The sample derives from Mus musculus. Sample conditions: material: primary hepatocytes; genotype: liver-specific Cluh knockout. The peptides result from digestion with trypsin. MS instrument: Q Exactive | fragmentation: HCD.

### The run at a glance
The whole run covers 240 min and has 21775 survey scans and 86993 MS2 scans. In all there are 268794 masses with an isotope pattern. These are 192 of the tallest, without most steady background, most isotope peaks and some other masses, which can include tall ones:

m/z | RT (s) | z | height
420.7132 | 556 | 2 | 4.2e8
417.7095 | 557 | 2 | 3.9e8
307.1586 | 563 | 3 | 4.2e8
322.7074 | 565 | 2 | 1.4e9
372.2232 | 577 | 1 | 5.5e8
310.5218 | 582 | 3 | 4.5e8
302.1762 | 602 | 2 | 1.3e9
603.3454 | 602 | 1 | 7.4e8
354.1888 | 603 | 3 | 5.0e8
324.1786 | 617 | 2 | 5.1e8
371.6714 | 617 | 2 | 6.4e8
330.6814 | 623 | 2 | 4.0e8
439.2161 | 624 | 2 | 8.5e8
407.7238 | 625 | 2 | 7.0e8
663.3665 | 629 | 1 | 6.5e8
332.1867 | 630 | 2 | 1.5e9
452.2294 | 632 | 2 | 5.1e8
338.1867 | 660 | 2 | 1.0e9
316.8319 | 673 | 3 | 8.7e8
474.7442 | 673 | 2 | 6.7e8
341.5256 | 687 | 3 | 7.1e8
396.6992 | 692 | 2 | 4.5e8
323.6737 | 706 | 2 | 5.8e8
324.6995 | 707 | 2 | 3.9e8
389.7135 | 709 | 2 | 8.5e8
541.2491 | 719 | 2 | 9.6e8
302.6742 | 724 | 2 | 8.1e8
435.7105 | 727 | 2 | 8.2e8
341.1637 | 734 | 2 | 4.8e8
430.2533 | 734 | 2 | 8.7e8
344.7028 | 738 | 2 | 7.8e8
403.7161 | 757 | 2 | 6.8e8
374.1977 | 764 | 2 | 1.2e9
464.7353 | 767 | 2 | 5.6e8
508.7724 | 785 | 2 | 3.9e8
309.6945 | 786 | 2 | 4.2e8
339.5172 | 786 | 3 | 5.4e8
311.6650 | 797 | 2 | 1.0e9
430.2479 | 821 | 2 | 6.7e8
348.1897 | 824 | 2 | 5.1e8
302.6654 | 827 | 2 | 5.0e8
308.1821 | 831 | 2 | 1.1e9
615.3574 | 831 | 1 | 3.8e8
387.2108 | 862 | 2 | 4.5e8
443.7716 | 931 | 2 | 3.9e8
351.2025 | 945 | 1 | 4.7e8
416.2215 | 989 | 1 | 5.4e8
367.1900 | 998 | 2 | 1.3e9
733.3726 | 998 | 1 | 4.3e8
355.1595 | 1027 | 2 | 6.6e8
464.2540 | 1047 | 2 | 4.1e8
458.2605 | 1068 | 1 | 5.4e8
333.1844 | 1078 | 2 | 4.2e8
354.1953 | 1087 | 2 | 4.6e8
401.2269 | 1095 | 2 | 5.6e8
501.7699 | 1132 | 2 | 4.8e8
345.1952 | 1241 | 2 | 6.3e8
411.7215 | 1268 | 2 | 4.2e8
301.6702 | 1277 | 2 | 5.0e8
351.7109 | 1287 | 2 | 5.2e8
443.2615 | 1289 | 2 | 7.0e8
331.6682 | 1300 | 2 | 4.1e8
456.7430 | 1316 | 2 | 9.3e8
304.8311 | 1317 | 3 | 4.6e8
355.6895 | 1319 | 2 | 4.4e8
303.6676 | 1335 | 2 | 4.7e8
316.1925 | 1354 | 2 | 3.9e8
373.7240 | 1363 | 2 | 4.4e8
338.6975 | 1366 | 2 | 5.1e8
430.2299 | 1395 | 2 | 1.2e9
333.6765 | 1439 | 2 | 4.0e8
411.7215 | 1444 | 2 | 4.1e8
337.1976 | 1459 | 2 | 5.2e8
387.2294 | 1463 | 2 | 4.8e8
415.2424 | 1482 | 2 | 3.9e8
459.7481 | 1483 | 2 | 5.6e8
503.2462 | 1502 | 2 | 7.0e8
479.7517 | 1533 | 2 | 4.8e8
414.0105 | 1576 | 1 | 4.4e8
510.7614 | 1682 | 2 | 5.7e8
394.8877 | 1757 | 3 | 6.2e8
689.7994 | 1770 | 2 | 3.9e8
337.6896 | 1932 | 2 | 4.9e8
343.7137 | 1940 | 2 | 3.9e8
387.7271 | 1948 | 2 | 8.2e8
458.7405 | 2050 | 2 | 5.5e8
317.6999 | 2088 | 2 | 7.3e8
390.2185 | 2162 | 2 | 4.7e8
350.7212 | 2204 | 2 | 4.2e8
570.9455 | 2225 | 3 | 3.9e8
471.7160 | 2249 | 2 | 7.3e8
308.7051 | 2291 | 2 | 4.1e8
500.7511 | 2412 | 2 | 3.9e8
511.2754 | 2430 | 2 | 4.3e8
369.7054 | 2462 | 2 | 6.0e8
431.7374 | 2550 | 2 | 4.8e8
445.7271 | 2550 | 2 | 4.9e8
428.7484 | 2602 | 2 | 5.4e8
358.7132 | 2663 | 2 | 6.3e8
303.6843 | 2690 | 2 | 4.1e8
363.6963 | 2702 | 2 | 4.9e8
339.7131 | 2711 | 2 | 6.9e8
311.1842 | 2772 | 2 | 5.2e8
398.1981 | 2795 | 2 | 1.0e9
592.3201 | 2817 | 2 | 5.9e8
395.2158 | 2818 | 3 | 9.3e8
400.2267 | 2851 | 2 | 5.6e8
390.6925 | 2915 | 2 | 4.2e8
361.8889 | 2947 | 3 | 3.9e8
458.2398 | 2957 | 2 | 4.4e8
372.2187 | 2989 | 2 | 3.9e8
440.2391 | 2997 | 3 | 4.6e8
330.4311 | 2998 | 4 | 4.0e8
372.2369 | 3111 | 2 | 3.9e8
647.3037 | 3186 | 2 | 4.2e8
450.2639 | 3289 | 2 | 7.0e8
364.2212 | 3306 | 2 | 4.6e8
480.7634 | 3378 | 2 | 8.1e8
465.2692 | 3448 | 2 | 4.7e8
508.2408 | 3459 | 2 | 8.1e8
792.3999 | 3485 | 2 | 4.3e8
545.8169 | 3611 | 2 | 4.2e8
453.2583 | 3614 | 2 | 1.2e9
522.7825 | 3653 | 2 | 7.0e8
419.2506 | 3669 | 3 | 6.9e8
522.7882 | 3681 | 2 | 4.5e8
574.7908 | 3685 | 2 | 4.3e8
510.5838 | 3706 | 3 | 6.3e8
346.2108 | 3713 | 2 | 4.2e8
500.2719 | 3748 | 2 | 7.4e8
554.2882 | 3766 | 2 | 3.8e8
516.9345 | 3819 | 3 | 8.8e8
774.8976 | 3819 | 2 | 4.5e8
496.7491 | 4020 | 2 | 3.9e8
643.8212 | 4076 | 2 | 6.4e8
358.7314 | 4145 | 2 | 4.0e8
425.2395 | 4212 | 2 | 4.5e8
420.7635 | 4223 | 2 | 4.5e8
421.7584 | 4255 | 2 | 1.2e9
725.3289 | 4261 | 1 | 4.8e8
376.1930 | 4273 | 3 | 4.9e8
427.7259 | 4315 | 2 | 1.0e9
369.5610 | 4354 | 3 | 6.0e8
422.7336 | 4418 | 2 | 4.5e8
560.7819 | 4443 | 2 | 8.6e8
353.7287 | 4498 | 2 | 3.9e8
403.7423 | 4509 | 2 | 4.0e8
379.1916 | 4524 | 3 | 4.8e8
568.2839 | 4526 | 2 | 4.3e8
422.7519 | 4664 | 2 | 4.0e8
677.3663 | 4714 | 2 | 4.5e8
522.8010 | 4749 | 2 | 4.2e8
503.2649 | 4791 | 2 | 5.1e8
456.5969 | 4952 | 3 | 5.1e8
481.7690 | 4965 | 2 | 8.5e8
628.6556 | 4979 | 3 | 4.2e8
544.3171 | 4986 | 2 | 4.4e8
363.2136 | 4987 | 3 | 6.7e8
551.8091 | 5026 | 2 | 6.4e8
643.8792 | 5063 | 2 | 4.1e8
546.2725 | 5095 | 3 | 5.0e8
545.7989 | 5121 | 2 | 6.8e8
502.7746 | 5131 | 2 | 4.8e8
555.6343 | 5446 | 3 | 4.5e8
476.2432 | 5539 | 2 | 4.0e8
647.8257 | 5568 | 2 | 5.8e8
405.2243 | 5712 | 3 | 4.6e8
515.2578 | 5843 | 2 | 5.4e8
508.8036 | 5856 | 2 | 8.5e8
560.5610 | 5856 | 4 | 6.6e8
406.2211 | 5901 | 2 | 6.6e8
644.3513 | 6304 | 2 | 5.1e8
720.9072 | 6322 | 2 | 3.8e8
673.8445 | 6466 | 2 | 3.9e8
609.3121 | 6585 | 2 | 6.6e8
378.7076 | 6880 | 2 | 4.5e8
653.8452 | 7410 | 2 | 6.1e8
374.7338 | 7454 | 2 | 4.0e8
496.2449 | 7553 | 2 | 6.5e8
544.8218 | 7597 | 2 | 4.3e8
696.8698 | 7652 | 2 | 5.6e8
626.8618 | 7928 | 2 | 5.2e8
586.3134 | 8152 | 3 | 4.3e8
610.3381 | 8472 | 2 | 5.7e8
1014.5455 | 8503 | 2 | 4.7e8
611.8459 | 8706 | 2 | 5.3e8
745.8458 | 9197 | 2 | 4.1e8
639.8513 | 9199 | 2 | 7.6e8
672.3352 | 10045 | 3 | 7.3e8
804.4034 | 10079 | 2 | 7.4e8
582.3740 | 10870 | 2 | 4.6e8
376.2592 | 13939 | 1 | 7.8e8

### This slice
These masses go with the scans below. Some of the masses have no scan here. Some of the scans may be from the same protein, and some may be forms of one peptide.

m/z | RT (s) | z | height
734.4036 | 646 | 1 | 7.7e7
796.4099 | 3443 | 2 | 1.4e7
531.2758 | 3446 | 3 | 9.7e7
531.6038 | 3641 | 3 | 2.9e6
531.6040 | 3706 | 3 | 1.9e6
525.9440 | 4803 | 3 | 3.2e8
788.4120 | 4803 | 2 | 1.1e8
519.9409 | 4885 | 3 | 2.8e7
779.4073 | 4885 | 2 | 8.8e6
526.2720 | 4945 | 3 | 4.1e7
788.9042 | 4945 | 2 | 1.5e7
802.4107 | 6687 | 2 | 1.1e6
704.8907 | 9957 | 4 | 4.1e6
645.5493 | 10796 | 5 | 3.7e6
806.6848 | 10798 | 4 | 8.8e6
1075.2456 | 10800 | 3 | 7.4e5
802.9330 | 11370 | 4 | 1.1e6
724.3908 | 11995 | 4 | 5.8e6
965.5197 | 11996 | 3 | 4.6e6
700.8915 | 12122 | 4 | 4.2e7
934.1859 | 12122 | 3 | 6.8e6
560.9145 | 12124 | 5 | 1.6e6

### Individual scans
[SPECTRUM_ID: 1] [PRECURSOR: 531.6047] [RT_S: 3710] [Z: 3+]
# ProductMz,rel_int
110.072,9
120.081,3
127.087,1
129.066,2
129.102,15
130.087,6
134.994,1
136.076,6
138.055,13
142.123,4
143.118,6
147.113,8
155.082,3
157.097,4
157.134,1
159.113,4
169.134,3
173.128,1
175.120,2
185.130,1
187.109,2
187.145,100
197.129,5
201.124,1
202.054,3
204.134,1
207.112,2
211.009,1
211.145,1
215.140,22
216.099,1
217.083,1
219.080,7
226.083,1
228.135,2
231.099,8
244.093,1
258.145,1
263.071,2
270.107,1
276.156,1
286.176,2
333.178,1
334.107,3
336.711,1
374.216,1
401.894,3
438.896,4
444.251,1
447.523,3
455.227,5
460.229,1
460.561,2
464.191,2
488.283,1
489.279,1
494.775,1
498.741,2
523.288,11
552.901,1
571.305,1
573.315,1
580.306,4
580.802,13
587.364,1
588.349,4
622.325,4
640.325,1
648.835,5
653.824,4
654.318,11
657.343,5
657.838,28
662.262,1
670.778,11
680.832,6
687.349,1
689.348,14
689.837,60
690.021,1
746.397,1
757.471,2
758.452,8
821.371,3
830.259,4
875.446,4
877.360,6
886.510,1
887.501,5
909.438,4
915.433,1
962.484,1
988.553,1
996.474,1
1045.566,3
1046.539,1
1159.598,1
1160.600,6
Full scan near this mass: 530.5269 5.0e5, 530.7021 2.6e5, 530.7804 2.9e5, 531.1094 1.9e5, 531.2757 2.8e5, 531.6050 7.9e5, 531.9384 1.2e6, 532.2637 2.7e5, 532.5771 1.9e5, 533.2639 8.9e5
Fragment annotation:
- y1-H2O, 129.10
- y1-NH3, 130.09
- y1, 147.11
- int(IA-CO), 157.13
- int(IA), 185.13
- a2, 187.15
- b2-H2O, 197.13
- b2, 215.14
- int(AM(+15.99)), 219.08
- int(TE), 231.10
- y2-H2O, 258.15
- int(M(+15.99)D), 263.07
- y2, 276.16
- b3, 286.18
- y3, 333.18
- int(AM(+15.99)D), 334.11
- y8++, 444.25
- y13+++, 460.23
- y13+++ isotope, 460.56
- y4, 489.28
- y9++, 494.78
- y10++, 523.29
- y11++, 580.80
- y5, 588.35
- y12++, 654.32
- y13-CH4SO++, 657.84
- y13-H2O++, 680.83
- y13++, 689.84
- y7, 758.45
- y8, 887.50
- y9, 988.55
- y10, 1045.57
- y11, 1160.60
Interpretation: TIAM(+15.99)DGTEGLVRGQ(+0.98)K (confidence 0.99)
Protein: ATP synthase F(1) complex catalytic subunit beta, mitochondrial (Atp5f1b, P56480)

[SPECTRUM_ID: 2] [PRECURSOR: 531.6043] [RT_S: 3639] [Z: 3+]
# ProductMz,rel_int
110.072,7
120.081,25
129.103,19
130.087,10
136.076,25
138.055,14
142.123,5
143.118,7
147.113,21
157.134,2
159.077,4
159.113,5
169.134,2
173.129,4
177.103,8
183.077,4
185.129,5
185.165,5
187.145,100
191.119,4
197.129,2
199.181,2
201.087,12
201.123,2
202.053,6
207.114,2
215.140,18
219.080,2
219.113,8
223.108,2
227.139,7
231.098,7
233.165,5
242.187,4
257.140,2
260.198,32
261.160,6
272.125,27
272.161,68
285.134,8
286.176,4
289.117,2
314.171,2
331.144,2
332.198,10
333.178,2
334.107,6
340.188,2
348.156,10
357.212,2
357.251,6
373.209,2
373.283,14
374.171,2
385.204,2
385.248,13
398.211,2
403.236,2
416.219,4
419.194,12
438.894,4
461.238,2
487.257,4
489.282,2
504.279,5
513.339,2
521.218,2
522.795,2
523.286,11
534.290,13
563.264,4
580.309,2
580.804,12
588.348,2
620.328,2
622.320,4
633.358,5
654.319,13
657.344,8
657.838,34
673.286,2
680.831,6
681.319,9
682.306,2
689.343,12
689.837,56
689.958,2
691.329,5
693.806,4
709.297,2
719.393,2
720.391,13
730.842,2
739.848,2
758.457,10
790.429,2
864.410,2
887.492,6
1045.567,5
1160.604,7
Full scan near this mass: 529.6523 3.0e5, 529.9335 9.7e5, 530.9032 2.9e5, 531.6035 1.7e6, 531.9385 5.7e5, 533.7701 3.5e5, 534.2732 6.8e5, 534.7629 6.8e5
The same precursor as scan 1. Recurring here: that scan's y7, y8, y10, y10++, y11, y11++, y12++ and y13++.
Fragment annotation:
- y1-H2O, 129.10
- y1-NH3, 130.09
- y1, 147.11
- a2, 187.15
- b2-H2O, 197.13
- b2, 215.14
- b3, 286.18
- y3, 333.18
- int(AM(+15.99)D), 334.11
- y4, 489.28
- y10++, 523.29
- y11++, 580.80
- y5, 588.35
- y12-CH4SO++, 622.32
- y12++, 654.32
- y13-CH4SO++, 657.84
- y13-H2O++, 680.83
- y13-NH3++, 681.32
- y13++, 689.84
- y7, 758.46
- y8, 887.49
- y10, 1045.57
- y11, 1160.60
Interpretation: TIAM(+15.99)DGTEGLVRGQ(+0.98)K (confidence 0.90)
Protein: ATP synthase F(1) complex catalytic subunit beta, mitochondrial (Atp5f1b, P56480)

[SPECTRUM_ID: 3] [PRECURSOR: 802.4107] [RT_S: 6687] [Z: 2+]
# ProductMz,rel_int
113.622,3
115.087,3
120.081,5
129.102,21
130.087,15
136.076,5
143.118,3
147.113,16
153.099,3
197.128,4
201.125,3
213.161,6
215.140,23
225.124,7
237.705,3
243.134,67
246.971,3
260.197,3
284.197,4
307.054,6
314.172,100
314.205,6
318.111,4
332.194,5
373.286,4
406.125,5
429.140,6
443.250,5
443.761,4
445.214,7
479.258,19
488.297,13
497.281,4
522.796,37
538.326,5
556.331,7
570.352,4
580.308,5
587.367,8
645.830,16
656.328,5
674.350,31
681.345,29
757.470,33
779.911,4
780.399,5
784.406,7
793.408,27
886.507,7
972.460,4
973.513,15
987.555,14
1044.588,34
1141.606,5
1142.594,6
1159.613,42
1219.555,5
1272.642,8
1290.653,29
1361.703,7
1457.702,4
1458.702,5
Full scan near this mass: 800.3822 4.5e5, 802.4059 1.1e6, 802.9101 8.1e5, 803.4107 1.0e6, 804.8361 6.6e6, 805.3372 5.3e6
Fragment annotation:
- y1-H2O, 129.10
- y1-NH3, 130.09
- y1, 147.11
- int(LV), 213.16
- a2, 215.14
- b2-H2O, 225.12
- b2, 243.13
- b3, 314.17
- int(AMD), 318.11
- y3, 332.19
- y8++, 443.76
- b4, 445.21
- y4, 488.30
- y10++, 522.80
- y11++, 580.31
- y5, 587.37
- y12++, 645.83
- b13-H2O++, 656.33
- y13++, 681.35
- y7, 757.47
- parent-H2O++, 793.41
- y8, 886.51
- y9, 987.56
- y10, 1044.59
- y11-H2O, 1141.61
- y11-NH3, 1142.59
- y11, 1159.61
- b12, 1272.64
- y12, 1290.65
- y13, 1361.70
- b14, 1457.70
- b14 isotope, 1458.70
Interpretation: (+27.99)-TIAMDGTEGLVRGQK (confidence 0.70); T(+27.99)IAMDGTEGLVRGQK (confidence 0.15)
Positional isomers that this scan does not fully resolve.
Protein: ATP synthase F(1) complex catalytic subunit beta, mitochondrial (Atp5f1b, P56480)

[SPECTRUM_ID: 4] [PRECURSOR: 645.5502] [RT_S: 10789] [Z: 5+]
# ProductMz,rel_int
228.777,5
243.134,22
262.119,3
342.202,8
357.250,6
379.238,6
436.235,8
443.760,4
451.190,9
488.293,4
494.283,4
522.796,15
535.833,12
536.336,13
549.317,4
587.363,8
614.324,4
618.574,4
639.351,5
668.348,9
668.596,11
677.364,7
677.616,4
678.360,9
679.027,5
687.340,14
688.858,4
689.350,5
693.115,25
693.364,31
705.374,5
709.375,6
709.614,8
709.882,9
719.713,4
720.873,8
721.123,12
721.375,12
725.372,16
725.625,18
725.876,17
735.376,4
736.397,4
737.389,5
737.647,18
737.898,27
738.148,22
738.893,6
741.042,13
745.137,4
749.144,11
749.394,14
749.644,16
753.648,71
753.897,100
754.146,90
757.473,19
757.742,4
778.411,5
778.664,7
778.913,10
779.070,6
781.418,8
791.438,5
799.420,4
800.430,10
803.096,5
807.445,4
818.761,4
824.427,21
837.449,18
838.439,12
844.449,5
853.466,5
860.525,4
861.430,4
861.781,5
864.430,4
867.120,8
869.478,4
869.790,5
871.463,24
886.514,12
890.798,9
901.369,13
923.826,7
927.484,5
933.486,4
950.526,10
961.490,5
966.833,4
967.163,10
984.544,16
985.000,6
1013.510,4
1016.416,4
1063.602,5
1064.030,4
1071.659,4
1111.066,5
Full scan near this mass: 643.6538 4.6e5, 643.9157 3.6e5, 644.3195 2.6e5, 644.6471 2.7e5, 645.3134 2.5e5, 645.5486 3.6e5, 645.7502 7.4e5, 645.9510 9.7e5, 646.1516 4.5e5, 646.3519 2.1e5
Fragment annotation:
- y7++, 379.24
- y8++, 443.76
- y4, 488.29
- y9++, 494.28
- y10++, 522.80
- b5-H2O, 536.34
- y5, 587.36
- y19+++, 679.03
- y13++, 689.35
- y21+++, 741.04
- y7, 757.47
- y23+++, 824.43
- y24+++, 867.12
- y8-NH3, 869.48
- y8, 886.51
- y25+++, 890.80
- y26+++, 923.83
- b18-H2O++, 950.53
- y27+++, 966.83
- y27+++ isotope, 967.16
- y21++, 1111.07
Interpretation: LVLEVAQHLGESTVRTIAM(+15.99)DGTEGLVRGQK (confidence 0.99)
Protein: ATP synthase F(1) complex catalytic subunit beta, mitochondrial (Atp5f1b, P56480)

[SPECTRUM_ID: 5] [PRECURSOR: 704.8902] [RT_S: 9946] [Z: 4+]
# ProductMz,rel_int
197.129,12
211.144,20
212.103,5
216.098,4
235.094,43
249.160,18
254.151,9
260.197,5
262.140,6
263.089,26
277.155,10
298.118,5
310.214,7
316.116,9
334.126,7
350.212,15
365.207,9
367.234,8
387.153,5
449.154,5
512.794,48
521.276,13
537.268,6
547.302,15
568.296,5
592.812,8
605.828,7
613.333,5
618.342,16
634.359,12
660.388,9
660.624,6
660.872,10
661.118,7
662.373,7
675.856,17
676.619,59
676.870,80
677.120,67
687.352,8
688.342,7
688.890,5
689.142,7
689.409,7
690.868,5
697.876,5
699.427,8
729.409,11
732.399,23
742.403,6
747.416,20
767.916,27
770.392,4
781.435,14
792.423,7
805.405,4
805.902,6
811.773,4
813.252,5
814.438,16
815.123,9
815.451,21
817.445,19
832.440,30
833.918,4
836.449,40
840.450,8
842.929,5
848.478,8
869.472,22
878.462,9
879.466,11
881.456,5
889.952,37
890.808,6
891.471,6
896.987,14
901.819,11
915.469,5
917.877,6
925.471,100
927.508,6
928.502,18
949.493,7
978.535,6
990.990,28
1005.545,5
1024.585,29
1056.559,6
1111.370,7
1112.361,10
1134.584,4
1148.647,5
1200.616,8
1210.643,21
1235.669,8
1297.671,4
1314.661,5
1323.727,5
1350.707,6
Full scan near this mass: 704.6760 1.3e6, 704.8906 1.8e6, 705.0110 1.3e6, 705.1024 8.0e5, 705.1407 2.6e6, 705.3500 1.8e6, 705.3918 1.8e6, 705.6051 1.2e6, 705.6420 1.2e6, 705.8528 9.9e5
Fragment annotation:
- b2, 211.14
- int(PVG), 254.15
- y2, 260.20
- b3, 310.21
- y6++, 350.21
- b4, 367.23
- y9++, 512.79
- y11++, 605.83
- y12++, 662.37
- y25++++, 676.62
- y25++++ isotope, 676.87
- y25++++ 2nd isotope, 677.12
- parent-CH4SO++++, 688.89
- parent-CH4SO++++ isotope, 689.14
- b13++, 697.88
- y6, 699.43
- b14++, 747.42
- y7, 814.44
- y22+++, 817.45
- y15-NH3++, 833.92
- y23+++, 836.45
- y24+++, 869.47
- b25+++, 890.81
- b17++, 896.99
- y25+++, 901.82
- y18++, 1005.55
- y9, 1024.59
- y11, 1210.64
- y12, 1323.73
Interpretation: IPVGPETLGRIM(+15.99)NVIGEPIDERGPIK (confidence 0.99)
Protein: ATP synthase F(1) complex catalytic subunit beta, mitochondrial (Atp5f1b, P56480)
Another precursor seems to contribute: MMADEALDSGLVSRVFQDK, charge 3, m/z 704.68; its peaks: y2 262.14, b2 263.09, b3 334.13, b4 449.15, y4 537.27, y7 879.47, y8 978.54, y10 1148.65, y11 1235.67, y12 1350.71

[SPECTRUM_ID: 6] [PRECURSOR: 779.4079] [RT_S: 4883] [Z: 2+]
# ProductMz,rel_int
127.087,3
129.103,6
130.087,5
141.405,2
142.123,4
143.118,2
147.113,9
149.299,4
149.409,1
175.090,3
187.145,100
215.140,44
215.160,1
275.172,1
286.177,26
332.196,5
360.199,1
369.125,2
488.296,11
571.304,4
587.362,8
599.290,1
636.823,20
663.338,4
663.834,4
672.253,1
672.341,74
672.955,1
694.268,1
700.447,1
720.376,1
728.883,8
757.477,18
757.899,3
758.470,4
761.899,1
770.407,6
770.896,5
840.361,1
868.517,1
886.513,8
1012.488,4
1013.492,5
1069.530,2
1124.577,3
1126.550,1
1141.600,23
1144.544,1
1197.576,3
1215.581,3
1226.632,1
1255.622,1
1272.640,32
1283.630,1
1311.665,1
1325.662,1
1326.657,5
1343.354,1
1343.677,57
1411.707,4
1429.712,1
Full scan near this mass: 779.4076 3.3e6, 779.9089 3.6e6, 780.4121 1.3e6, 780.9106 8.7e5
Compared with scan 2, the neutral mass is about 34.99 Da lighter. Recurring here: scan 2's b2, b3 and y1. Shifted by that mass, divided by the ion's charge: that scan's y12++ to 636.82, y13++ to 672.34.
Fragment annotation:
- y1-H2O, 129.10
- y1-NH3, 130.09
- y1, 147.11
- a2, 187.15
- b2, 215.14
- y2, 275.17
- b3, 286.18
- y3, 332.20
- y4, 488.30
- y11++, 571.30
- y5, 587.36
- y12++, 636.82
- y13-H2O++, 663.34
- y13-NH3++, 663.83
- y13++, 672.34
- y6, 700.45
- y14-NH3++, 720.38
- y14++, 728.88
- y7, 757.48
- parent-H2O++, 770.41
- parent-NH3++, 770.90
- b9-H2O, 840.36
- y8, 886.51
- y11-NH3, 1124.58
- y11, 1141.60
- b12, 1226.63
- y12-NH3, 1255.62
- y12, 1272.64
- y13-H2O, 1325.66
- y13-NH3, 1326.66
- y13, 1343.68
- b14, 1411.71
Interpretation: TIAMD(-18.01)GTEGLVRGQK (confidence 0.65); TIAMDGT(-18.01)EGLVRGQK (confidence 0.20)
Positional isomers that this scan does not fully resolve.
Protein: ATP synthase F(1) complex catalytic subunit beta, mitochondrial (Atp5f1b, P56480)

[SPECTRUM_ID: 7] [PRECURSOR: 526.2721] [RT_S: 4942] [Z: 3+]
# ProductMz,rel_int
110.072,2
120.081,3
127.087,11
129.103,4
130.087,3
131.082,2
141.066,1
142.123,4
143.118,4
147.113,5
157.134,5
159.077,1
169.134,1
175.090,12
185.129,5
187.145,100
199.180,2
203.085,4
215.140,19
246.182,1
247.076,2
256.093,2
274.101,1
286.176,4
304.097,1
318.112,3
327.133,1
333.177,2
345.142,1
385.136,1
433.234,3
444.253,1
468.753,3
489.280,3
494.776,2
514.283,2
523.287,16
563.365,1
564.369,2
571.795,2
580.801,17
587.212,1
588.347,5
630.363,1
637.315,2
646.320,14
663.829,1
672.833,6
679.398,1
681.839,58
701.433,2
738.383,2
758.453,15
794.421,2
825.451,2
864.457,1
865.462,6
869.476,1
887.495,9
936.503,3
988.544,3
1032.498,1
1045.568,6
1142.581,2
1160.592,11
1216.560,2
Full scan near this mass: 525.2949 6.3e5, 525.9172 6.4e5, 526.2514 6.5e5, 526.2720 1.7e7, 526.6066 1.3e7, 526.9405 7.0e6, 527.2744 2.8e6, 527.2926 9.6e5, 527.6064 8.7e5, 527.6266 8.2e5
Relative to scan 2, this peptide measures about 16.00 Da lighter. Recurring here: that scan's y4, y5, y7, y8, y10, y10++, y11 and y11++. Shifted by that mass, divided by the ion's charge: scan 2's y12++ to 646.32, y13++ to 681.84.
Fragment annotation:
- y1-H2O, 129.10
- y1-NH3, 130.09
- int(GT-CO), 131.08
- int(GT-H2O), 141.07
- y1, 147.11
- int(IA-CO), 157.13
- int(GT), 159.08
- int(AM-CO), 175.09
- int(IA), 185.13
- a2, 187.15
- int(AM), 203.09
- b2, 215.14
- int(MD), 247.08
- b3, 286.18
- int(MDG), 304.10
- int(AMD), 318.11
- y3, 333.18
- int(GTEG), 345.14
- y8++, 444.25
- y4, 489.28
- y9++, 494.78
- y10-H2O++, 514.28
- y10++, 523.29
- y11-H2O++, 571.80
- y11++, 580.80
- y5, 588.35
- y12-H2O++, 637.32
- y12++, 646.32
- y13-H2O++, 672.83
- y13++, 681.84
- y6, 701.43
- y14++, 738.38
- y7, 758.45
- y8, 887.50
- y9, 988.54
- y10, 1045.57
- y11-H2O, 1142.58
- y11, 1160.59
Interpretation: TIAMDGTEGLVRGQ(+0.98)K (confidence 0.98)
Protein: ATP synthase F(1) complex catalytic subunit beta, mitochondrial (Atp5f1b, P56480)

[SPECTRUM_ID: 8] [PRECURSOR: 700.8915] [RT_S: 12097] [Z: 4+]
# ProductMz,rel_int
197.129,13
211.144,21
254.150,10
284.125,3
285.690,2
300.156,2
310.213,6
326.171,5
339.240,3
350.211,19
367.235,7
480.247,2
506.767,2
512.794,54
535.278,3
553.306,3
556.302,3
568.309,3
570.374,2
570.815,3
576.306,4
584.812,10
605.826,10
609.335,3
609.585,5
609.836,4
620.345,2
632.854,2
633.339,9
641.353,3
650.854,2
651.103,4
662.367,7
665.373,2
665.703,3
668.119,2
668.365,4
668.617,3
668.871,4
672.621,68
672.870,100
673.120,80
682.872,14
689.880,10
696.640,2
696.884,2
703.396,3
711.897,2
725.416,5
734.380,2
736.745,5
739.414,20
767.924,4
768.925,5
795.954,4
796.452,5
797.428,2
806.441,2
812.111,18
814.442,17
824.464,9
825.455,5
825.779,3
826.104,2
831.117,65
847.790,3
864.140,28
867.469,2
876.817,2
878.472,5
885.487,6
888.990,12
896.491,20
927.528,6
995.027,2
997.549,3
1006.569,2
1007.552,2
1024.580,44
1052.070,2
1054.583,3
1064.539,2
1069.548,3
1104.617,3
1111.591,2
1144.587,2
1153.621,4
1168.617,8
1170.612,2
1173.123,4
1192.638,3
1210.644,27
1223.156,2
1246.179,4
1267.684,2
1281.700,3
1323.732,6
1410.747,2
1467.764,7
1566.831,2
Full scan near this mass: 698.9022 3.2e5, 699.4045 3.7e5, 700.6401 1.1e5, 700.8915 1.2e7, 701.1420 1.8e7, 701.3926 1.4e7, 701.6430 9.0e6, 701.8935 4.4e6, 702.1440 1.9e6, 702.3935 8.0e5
Against scan 5, this peptide measures about 15.99 Da lighter. Shared peaks include that scan's y6++, y7, y9, y9++, y11, y11++, y12 and y12++. Shifted by that mass, divided by the ion's charge: scan 5's b13++ to 689.88, b14++ to 739.41, b17++ to 888.99, b25+++ to 885.49, y18++ to 997.55.
Fragment annotation:
- int(PV), 197.13
- b2, 211.14
- int(PVG), 254.15
- int(GPE), 284.13
- y5++, 285.69
- int(IGE), 300.16
- b3, 310.21
- int(PID), 326.17
- y3-H2O, 339.24
- y6++, 350.21
- b4, 367.24
- int(PVGPE), 480.25
- y9++, 512.79
- y10-H2O++, 568.31
- y5, 570.37
- y11++, 605.83
- b12++, 632.85
- y12++, 662.37
- y18+++, 665.37
- y18+++ isotope, 665.70
- y25++++, 672.62
- y25++++ isotope, 672.87
- y25++++ 2nd isotope, 673.12
- b13++, 689.88
- parent-NH3++++, 696.64
- y13-NH3++, 703.40
- y13++, 711.90
- y20+++, 736.75
- b14++, 739.41
- y14++, 768.93
- b15++, 795.95
- b15++ isotope, 796.45
- y22+++, 812.11
- y7, 814.44
- b16++, 824.46
- y23+++, 831.12
- b24+++, 847.79
- y24+++, 864.14
- b25+++, 885.49
- b17++, 888.99
- y25+++, 896.49
- y8, 927.53
- y18++, 997.55
- y9-H2O, 1006.57
- y9-NH3, 1007.55
- y9, 1024.58
- y20++, 1104.62
- y10, 1153.62
- y11-H2O, 1192.64
- y11, 1210.64
- y23++, 1246.18
- y12, 1323.73
Interpretation: IPVGPETLGRIMNVIGEPIDERGPIK (confidence 0.99)
Protein: ATP synthase F(1) complex catalytic subunit beta, mitochondrial (Atp5f1b, P56480)

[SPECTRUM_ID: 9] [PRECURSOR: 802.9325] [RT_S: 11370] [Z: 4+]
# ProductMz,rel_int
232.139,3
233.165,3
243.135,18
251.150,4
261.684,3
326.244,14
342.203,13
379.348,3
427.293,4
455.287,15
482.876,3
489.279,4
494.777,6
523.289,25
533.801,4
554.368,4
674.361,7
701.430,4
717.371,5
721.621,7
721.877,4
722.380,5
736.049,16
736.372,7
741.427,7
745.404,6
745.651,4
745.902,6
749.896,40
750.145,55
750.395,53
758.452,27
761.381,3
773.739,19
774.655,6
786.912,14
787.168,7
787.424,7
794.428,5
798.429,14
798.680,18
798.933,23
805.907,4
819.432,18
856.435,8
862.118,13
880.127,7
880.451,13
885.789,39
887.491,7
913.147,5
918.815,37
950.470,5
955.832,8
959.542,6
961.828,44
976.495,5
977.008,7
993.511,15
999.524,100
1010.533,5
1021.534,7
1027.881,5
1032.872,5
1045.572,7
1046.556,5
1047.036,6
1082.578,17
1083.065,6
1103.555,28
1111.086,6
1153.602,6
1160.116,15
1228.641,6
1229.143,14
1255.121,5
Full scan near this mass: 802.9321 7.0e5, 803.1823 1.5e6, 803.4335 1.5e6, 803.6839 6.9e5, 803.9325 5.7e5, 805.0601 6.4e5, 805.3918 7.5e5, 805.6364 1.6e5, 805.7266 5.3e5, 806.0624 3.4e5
Relative to scan 7, this peptide measures about 1631.91 Da heavier. Recurring here: that scan's y4, y6, y7, y8, y9++, y10 and y10++.
Fragment annotation:
- int(LE), 243.14
- int(HL), 251.15
- b3, 326.24
- int(VLE), 342.20
- a4, 427.29
- b4, 455.29
- y4, 489.28
- y9++, 494.78
- y10++, 523.29
- y6, 701.43
- y27++++, 721.62
- y27++++ isotope, 721.88
- y21+++, 736.05
- y7-NH3, 741.43
- y28++++, 749.90
- y28++++ isotope, 750.15
- y28++++ 2nd isotope, 750.40
- y7, 758.45
- y22+++, 773.74
- parent-H2O++++, 798.43
- parent-NH3++++, 798.68
- parent-NH3++++ isotope, 798.93
- y23+++, 819.43
- y24+++, 862.12
- y25+++, 885.79
- y8, 887.49
- y26+++, 918.82
- b18++, 959.54
- y27+++, 961.83
- y28+++, 999.52
- y19++, 1010.53
- b29+++, 1021.53
- y10, 1045.57
- b20++, 1082.58
- y21++, 1103.56
- b21++, 1111.09
- y22++, 1160.12
- y23++, 1228.64
- y23++ isotope, 1229.14
Interpretation: LVLEVAQHLGESTVRTIAMDGTEGLVRGQ(+0.98)K (confidence 0.95)
Protein: ATP synthase F(1) complex catalytic subunit beta, mitochondrial (Atp5f1b, P56480)

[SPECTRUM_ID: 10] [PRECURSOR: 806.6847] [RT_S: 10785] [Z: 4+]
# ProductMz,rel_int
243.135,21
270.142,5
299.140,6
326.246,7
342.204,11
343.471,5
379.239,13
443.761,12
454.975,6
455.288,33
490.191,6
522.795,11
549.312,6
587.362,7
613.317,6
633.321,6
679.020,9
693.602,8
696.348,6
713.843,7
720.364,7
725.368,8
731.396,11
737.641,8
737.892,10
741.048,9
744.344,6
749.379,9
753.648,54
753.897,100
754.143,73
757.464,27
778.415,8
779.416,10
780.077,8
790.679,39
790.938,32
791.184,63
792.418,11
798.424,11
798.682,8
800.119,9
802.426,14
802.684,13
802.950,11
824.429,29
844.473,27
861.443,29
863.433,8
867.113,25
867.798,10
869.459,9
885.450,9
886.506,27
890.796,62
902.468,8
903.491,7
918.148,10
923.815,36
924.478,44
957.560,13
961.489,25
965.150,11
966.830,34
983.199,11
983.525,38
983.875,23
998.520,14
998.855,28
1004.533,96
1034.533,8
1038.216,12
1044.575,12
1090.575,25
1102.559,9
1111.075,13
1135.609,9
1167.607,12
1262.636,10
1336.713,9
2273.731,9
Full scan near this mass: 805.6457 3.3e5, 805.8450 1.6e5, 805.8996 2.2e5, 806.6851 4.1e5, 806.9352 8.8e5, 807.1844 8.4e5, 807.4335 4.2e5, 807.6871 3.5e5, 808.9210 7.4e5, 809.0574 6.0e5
Same neutral mass as scan 4, in a different charge state and at about the same time. Recurring here: scan 4's y19+++, y21++, y21+++, y23+++, y24+++, y25+++, y26+++ and y27+++.
Fragment annotation:
- b3, 326.25
- int(VLE), 342.20
- y7++, 379.24
- y8++, 443.76
- b4, 455.29
- y10++, 522.80
- y5, 587.36
- y19+++, 679.02
- y21+++, 741.05
- y28++++, 753.65
- y28++++ isotope, 753.90
- y28++++ 2nd isotope, 754.14
- y7, 757.46
- y29++++, 778.42
- b22+++, 780.08
- parent-NH3++++, 802.43
- parent-NH3++++ isotope, 802.68
- y23+++, 824.43
- y24+++, 867.11
- y8, 886.51
- y25+++, 890.80
- y26+++, 923.82
- y27+++, 966.83
- y28+++, 1004.53
- y10, 1044.58
- b20++, 1090.58
- y21-NH3++, 1102.56
- y21++, 1111.08
- y22-CH4SO++, 1135.61
- y22++, 1167.61
- b24++, 1262.64
Interpretation: LVLEVAQHLGESTVRTIAM(+15.99)DGTEGLVRGQK (confidence 0.90)
Protein: ATP synthase F(1) complex catalytic subunit beta, mitochondrial (Atp5f1b, P56480)

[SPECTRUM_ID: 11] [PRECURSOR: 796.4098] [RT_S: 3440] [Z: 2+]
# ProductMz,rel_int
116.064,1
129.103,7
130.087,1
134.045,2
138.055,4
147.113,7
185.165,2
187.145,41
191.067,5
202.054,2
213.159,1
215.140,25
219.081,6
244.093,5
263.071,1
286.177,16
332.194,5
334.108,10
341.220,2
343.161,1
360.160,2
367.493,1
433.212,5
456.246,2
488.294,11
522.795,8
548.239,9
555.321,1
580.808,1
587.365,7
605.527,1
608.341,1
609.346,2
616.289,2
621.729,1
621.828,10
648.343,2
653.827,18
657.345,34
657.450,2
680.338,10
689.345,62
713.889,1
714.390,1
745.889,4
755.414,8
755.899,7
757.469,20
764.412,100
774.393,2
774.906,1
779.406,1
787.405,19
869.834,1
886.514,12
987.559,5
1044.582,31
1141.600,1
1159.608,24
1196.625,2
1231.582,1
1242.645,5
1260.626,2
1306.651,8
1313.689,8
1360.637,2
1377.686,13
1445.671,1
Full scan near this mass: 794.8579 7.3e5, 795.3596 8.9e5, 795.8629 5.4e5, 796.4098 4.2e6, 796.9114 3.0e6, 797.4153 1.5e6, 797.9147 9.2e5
Relative to scan 2, this peptide measures about 0.99 Da lighter. Recurring here: that scan's b2, b3 and y1. Moved by the same mass: scan 2's y3 to 332.19, y4 to 488.29, y5 to 587.37, y7 to 757.47, y8 to 886.51.
Fragment annotation:
- y1-H2O, 129.10
- y1-NH3, 130.09
- y1, 147.11
- int(LV-CO), 185.17
- a2, 187.15
- int(LV), 213.16
- b2, 215.14
- int(AM(+15.99)), 219.08
- int(M(+15.99)D), 263.07
- b3, 286.18
- y3, 332.19
- int(AM(+15.99)D), 334.11
- b4, 433.21
- y4, 488.29
- y10++, 522.80
- b5, 548.24
- y5, 587.37
- y12-CH4SO++, 621.83
- y12++, 653.83
- y13-CH4SO++, 657.35
- y13-H2O++, 680.34
- y13++, 689.35
- y14-CH4SO++, 713.89
- y14-CH4SO++ isotope, 714.39
- y14++, 745.89
- y7, 757.47
- parent-CH4SO++, 764.41
- parent-H2O++, 787.41
- y8, 886.51
- y9, 987.56
- y10, 1044.58
- y11-H2O, 1141.60
- y11, 1159.61
- b12-CH4SO, 1196.63
- y12-CH4SO, 1242.65
- b12, 1260.63
- y12, 1306.65
- y13-CH4SO, 1313.69
- y13, 1377.69
Interpretation: TIAM(+15.99)DGTEGLVRGQK (confidence 0.99)
Protein: ATP synthase F(1) complex catalytic subunit beta, mitochondrial (Atp5f1b, P56480)

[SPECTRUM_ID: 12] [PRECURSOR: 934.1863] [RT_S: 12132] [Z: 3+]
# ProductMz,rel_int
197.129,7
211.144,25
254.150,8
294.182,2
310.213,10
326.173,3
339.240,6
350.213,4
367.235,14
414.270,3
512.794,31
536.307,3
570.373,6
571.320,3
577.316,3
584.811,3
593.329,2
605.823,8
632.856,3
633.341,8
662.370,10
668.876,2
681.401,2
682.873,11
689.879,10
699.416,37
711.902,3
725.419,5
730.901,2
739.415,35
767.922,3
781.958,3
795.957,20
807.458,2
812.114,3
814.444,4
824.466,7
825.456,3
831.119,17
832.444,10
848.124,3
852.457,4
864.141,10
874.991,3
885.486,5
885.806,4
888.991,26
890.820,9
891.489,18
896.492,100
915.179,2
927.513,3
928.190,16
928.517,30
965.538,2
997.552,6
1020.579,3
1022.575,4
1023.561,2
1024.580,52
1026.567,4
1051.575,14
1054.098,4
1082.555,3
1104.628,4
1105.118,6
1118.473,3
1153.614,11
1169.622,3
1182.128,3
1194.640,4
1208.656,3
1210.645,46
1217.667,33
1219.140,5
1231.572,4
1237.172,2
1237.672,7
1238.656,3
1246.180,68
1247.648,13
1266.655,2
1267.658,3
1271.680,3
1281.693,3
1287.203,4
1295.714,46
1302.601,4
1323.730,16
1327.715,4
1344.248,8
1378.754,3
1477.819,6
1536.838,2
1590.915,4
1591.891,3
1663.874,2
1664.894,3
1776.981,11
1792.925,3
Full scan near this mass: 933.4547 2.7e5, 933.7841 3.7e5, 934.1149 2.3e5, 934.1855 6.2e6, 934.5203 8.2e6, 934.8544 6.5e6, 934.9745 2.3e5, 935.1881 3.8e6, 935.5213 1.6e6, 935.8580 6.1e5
Same neutral mass as scan 8, in a different charge state. Shared peaks include that scan's y12++, y13++, y18++, y20++, y23++, y23+++, y24+++ and y25+++.
Fragment annotation:
- int(PV), 197.13
- b2, 211.14
- int(PVG), 254.15
- b3, 310.21
- int(PID), 326.17
- y3-H2O, 339.24
- y6++, 350.21
- b4, 367.24
- y4, 414.27
- y9++, 512.79
- y5, 570.37
- y10++, 577.32
- b6, 593.33
- y11++, 605.82
- b12++, 632.86
- y12++, 662.37
- y6-H2O, 681.40
- b13++, 689.88
- y6, 699.42
- y13++, 711.90
- b14-NH3++, 730.90
- b14++, 739.42
- b15++, 795.96
- b8, 807.46
- y7, 814.44
- b16++, 824.47
- y23+++, 831.12
- y24+++, 864.14
- b17++, 888.99
- y25+++, 896.49
- y8, 927.51
- parent-H2O+++, 928.19
- parent-NH3+++, 928.52
- y18++, 997.55
- b10, 1020.58
- y9, 1024.58
- b20++, 1051.58
- y19++, 1054.10
- y20++, 1104.63
- y10, 1153.61
- y22-H2O++, 1208.66
- y11, 1210.65
- y22++, 1217.67
- y23-H2O++, 1237.17
- y23-NH3++, 1237.67
- y23++, 1246.18
- y24-NH3++, 1287.20
- y24++, 1295.71
- y12, 1323.73
- b25++, 1327.72
- y25++, 1344.25
- b13, 1378.75
- b14, 1477.82
- y14, 1536.84
- b15, 1590.92
- b17, 1776.98
Interpretation: IPVGPETLGRIMNVIGEPIDERGPIK (confidence 0.99)
Protein: ATP synthase F(1) complex catalytic subunit beta, mitochondrial (Atp5f1b, P56480)

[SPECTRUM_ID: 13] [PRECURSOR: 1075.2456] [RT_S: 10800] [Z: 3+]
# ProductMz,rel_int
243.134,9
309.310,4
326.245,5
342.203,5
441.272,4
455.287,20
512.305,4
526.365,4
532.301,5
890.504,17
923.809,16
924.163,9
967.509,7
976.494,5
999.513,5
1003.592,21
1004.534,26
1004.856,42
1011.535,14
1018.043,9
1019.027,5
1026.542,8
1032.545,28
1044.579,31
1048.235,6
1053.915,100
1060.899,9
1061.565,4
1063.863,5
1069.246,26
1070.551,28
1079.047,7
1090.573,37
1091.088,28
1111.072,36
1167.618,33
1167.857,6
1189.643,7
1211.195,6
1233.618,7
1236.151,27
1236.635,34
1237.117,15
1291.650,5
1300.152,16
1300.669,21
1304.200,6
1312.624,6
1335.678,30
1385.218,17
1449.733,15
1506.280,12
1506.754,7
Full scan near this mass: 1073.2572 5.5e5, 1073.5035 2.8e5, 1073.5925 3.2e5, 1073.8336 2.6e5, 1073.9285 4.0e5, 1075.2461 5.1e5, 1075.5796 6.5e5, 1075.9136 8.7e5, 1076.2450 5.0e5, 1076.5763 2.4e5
The same neutral mass as scan 10, at another charge and at about the same time. Recurring here: scan 10's b3, b4, b20++, y10, y21++ and y22++.
Fragment annotation:
- int(LE), 243.13
- b3, 326.25
- int(VLE), 342.20
- int(VLEV), 441.27
- b4, 455.29
- b8, 890.50
- b9, 1003.59
- y19++, 1018.04
- y10, 1044.58
- parent-CH4SO+++, 1053.92
- parent-H2O+++, 1069.25
- b20++, 1090.57
- y21++, 1111.07
- y22++, 1167.62
- b11, 1189.64
- y23++, 1236.15
- y24-NH3++, 1291.65
- y24++, 1300.15
- y25++, 1335.68
- y26++, 1385.22
- y27++, 1449.73
- y28++, 1506.28
Interpretation: LVLEVAQHLGESTVRTIAM(+15.99)DGTEGLVRGQK (confidence 0.90)
Protein: ATP synthase F(1) complex catalytic subunit beta, mitochondrial (Atp5f1b, P56480)

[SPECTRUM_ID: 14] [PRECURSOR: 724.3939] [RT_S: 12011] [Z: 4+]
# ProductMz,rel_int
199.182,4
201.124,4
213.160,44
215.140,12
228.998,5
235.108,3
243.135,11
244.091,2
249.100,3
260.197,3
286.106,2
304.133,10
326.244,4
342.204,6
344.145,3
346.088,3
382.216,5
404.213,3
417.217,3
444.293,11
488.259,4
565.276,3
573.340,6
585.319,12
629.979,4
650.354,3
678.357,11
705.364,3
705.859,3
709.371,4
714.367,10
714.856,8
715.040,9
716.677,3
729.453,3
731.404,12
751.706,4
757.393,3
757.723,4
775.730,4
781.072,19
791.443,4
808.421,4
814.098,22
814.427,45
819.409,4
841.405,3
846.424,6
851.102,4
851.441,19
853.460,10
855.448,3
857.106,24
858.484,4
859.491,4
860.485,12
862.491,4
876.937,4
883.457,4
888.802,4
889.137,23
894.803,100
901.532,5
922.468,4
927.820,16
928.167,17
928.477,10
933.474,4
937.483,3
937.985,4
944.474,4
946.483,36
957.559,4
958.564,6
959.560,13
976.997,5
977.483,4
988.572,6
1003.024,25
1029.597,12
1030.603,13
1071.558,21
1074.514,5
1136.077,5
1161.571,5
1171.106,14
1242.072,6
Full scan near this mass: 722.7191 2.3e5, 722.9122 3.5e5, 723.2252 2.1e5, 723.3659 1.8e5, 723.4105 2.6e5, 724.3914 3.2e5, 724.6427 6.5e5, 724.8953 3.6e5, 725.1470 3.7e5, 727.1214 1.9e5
Against scan 9, the neutral mass is about 314.15 Da lighter. The peaks in common include that scan's b3 and b18++. Moved by the same mass, divided by the ion's charge: scan 9's y7 to 444.29 (y4 here), y8 to 573.34 (y5 here), y10 to 731.40 (y7 here), y19++ to 853.46 (y16++ here), y21++ to 946.48 (y18++ here).
Fragment annotation:
- int(TV), 201.12
- b2, 213.16
- int(TI), 215.14
- int(LE), 243.14
- b3, 326.24
- int(VLE), 342.20
- int(TIAM), 417.22
- y4, 444.29
- y5, 573.34
- y7-NH3, 714.37
- y7, 731.40
- y21+++, 757.39
- y21+++ isotope, 757.72
- y22+++, 781.07
- y23+++, 814.10
- y23+++ isotope, 814.43
- y8, 846.42
- y16++, 853.46
- y24+++, 857.11
- b16-H2O++, 858.48
- y25+++, 894.80
- y26+++, 927.82
- y18-H2O++, 937.48
- y18-NH3++, 937.99
- y18++, 946.48
- b18++, 959.56
- y9, 977.48
- y19++, 1003.02
- y20++, 1071.56
- y22++, 1171.11
Interpretation: LVLEVAQHLGESTVRTIAMDGTEGLVR (confidence 0.99)
Protein: ATP synthase F(1) complex catalytic subunit beta, mitochondrial (Atp5f1b, P56480)

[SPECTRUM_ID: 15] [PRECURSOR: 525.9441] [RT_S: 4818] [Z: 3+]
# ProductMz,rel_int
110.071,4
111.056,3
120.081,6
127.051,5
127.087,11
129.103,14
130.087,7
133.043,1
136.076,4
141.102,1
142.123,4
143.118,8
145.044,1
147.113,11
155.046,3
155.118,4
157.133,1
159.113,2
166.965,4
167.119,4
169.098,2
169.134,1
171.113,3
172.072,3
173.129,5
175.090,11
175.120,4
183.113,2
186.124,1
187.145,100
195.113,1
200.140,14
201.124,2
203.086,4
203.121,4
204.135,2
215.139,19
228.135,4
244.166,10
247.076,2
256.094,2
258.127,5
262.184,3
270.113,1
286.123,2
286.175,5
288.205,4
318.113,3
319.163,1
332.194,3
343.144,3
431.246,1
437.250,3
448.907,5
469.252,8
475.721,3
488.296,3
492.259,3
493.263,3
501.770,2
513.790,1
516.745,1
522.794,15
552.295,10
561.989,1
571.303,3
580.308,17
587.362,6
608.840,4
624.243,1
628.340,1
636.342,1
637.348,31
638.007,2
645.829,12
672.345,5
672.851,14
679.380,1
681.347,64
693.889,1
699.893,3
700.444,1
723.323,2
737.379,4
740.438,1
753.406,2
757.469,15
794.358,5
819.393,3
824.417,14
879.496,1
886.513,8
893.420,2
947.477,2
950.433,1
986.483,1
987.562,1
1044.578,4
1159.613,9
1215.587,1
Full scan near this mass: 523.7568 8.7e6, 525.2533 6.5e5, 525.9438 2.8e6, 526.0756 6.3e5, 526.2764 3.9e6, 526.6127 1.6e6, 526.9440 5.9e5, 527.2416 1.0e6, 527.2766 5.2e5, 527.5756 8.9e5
Relative to scan 7, the neutral mass is about 0.98 Da lighter. Shared peaks include that scan's b2, b3 and y1. Shifted by that mass: that scan's y3 to 332.19, y4 to 488.30, y5 to 587.36, y6 to 700.44, y7 to 757.47.
Fragment annotation:
- y1-H2O, 129.10
- y1-NH3, 130.09
- int(GL-CO), 143.12
- y1, 147.11
- int(GL), 171.11
- int(AM-CO), 175.09
- a2, 187.15
- int(AM), 203.09
- b2, 215.14
- int(MD), 247.08
- b3, 286.18
- int(AMD), 318.11
- y3, 332.19
- y4, 488.30
- y14+++, 492.26
- y10-H2O++, 513.79
- y10++, 522.79
- y11-H2O++, 571.30
- y11++, 580.31
- y5, 587.36
- y12++, 645.83
- y13-H2O++, 672.35
- y13++, 681.35
- y6, 700.44
- y7-NH3, 740.44
- y7, 757.47
- y8, 886.51
- y9, 987.56
- y10, 1044.58
- y11, 1159.61
Interpretation: TIAMDGTEGLVRGQK (confidence 0.99)
Protein: ATP synthase F(1) complex catalytic subunit beta, mitochondrial (Atp5f1b, P56480)

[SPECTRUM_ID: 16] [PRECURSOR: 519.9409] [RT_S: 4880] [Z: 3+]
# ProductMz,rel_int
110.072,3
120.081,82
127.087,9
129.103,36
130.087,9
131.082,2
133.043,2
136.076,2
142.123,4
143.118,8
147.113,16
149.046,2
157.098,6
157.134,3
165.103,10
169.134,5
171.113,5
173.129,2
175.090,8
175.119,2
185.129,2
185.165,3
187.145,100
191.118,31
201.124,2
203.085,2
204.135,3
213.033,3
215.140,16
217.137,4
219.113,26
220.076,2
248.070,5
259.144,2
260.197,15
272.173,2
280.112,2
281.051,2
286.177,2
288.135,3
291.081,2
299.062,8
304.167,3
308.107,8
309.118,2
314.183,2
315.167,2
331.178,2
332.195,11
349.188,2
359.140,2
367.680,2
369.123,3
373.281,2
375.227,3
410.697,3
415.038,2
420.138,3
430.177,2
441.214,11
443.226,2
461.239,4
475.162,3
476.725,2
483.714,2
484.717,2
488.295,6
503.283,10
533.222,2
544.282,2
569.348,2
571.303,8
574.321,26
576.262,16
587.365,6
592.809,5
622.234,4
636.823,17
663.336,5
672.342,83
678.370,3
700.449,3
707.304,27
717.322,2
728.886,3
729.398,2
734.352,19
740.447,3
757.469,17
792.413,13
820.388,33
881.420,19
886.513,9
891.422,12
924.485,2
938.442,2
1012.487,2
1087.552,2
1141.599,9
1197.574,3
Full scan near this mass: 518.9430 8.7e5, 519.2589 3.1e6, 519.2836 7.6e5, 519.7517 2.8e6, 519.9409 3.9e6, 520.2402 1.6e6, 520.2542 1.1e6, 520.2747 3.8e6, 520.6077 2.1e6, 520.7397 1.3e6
Against scan 15, this peptide measures about 18.01 Da lighter. Shared peaks include that scan's b3, y1, y3, y4, y5, y6, y7 and y8. Moved by the same mass, divided by the ion's charge: scan 15's y11 to 1141.60, y11++ to 571.30, y12++ to 636.82, y13++ to 672.34.
Fragment annotation:
- y1-H2O, 129.10
- y1-NH3, 130.09
- y1, 147.11
- a2, 187.15
- b2, 215.14
- b3, 286.18
- y3-H2O, 314.18
- y3-NH3, 315.17
- y3, 332.20
- y4, 488.30
- y11++, 571.30
- y5, 587.37
- y12++, 636.82
- y13-H2O++, 663.34
- y13++, 672.34
- y6, 700.45
- y14++, 728.89
- y7-NH3, 740.45
- y7, 757.47
- y8, 886.51
- y11, 1141.60
Interpretation: TIAMD(-18.01)GTEGLVRGQK (confidence 0.65); TIAMDGT(-18.01)EGLVRGQK (confidence 0.20)
Positional isomers that this scan does not fully resolve.
Protein: ATP synthase F(1) complex catalytic subunit beta, mitochondrial (Atp5f1b, P56480)

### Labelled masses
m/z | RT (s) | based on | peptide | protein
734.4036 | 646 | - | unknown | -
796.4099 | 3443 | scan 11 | TIAM(+15.99)DGTEGLVRGQK | Atp5f1b
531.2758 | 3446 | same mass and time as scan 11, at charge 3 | TIAM(+15.99)DGTEGLVRGQK | Atp5f1b
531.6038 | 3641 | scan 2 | TIAM(+15.99)DGTEGLVRGQ(+0.98)K | Atp5f1b
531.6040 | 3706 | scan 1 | TIAM(+15.99)DGTEGLVRGQ(+0.98)K | Atp5f1b
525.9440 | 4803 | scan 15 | TIAMDGTEGLVRGQK | Atp5f1b
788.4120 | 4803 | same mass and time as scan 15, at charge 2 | TIAMDGTEGLVRGQK | Atp5f1b
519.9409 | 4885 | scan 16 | TIAMD(-18.01)GTEGLVRGQK (site uncertain) | Atp5f1b
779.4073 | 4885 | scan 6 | TIAMD(-18.01)GTEGLVRGQK (site uncertain) | Atp5f1b
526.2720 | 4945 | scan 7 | TIAMDGTEGLVRGQ(+0.98)K | Atp5f1b
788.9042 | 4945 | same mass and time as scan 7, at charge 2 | TIAMDGTEGLVRGQ(+0.98)K | Atp5f1b
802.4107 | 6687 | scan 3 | (+27.99)-TIAMDGTEGLVRGQK (site uncertain) | Atp5f1b
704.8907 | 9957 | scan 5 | IPVGPETLGRIM(+15.99)NVIGEPIDERGPIK | Atp5f1b
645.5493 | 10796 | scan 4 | LVLEVAQHLGESTVRTIAM(+15.99)DGTEGLVRGQK | Atp5f1b
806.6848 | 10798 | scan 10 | LVLEVAQHLGESTVRTIAM(+15.99)DGTEGLVRGQK | Atp5f1b
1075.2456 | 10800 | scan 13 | LVLEVAQHLGESTVRTIAM(+15.99)DGTEGLVRGQK | Atp5f1b
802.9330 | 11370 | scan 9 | LVLEVAQHLGESTVRTIAMDGTEGLVRGQ(+0.98)K | Atp5f1b
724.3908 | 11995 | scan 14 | LVLEVAQHLGESTVRTIAMDGTEGLVR | Atp5f1b
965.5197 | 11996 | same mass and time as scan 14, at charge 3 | LVLEVAQHLGESTVRTIAMDGTEGLVR | Atp5f1b
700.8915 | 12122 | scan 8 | IPVGPETLGRIMNVIGEPIDERGPIK | Atp5f1b
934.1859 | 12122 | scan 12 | IPVGPETLGRIMNVIGEPIDERGPIK | Atp5f1b
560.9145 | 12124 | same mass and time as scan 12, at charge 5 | IPVGPETLGRIMNVIGEPIDERGPIK | Atp5f1b

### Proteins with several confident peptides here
- Scans 1, 2, 3, 4, 5, 6, 7, 8, 9, 10, 11, 12, 13, 14, 15 and 16: 4 peptides of ATP synthase F(1) complex catalytic subunit beta, mitochondrial (Atp5f1b, P56480). These scans cover residues 95-124 and 134-159 of its 529 residues.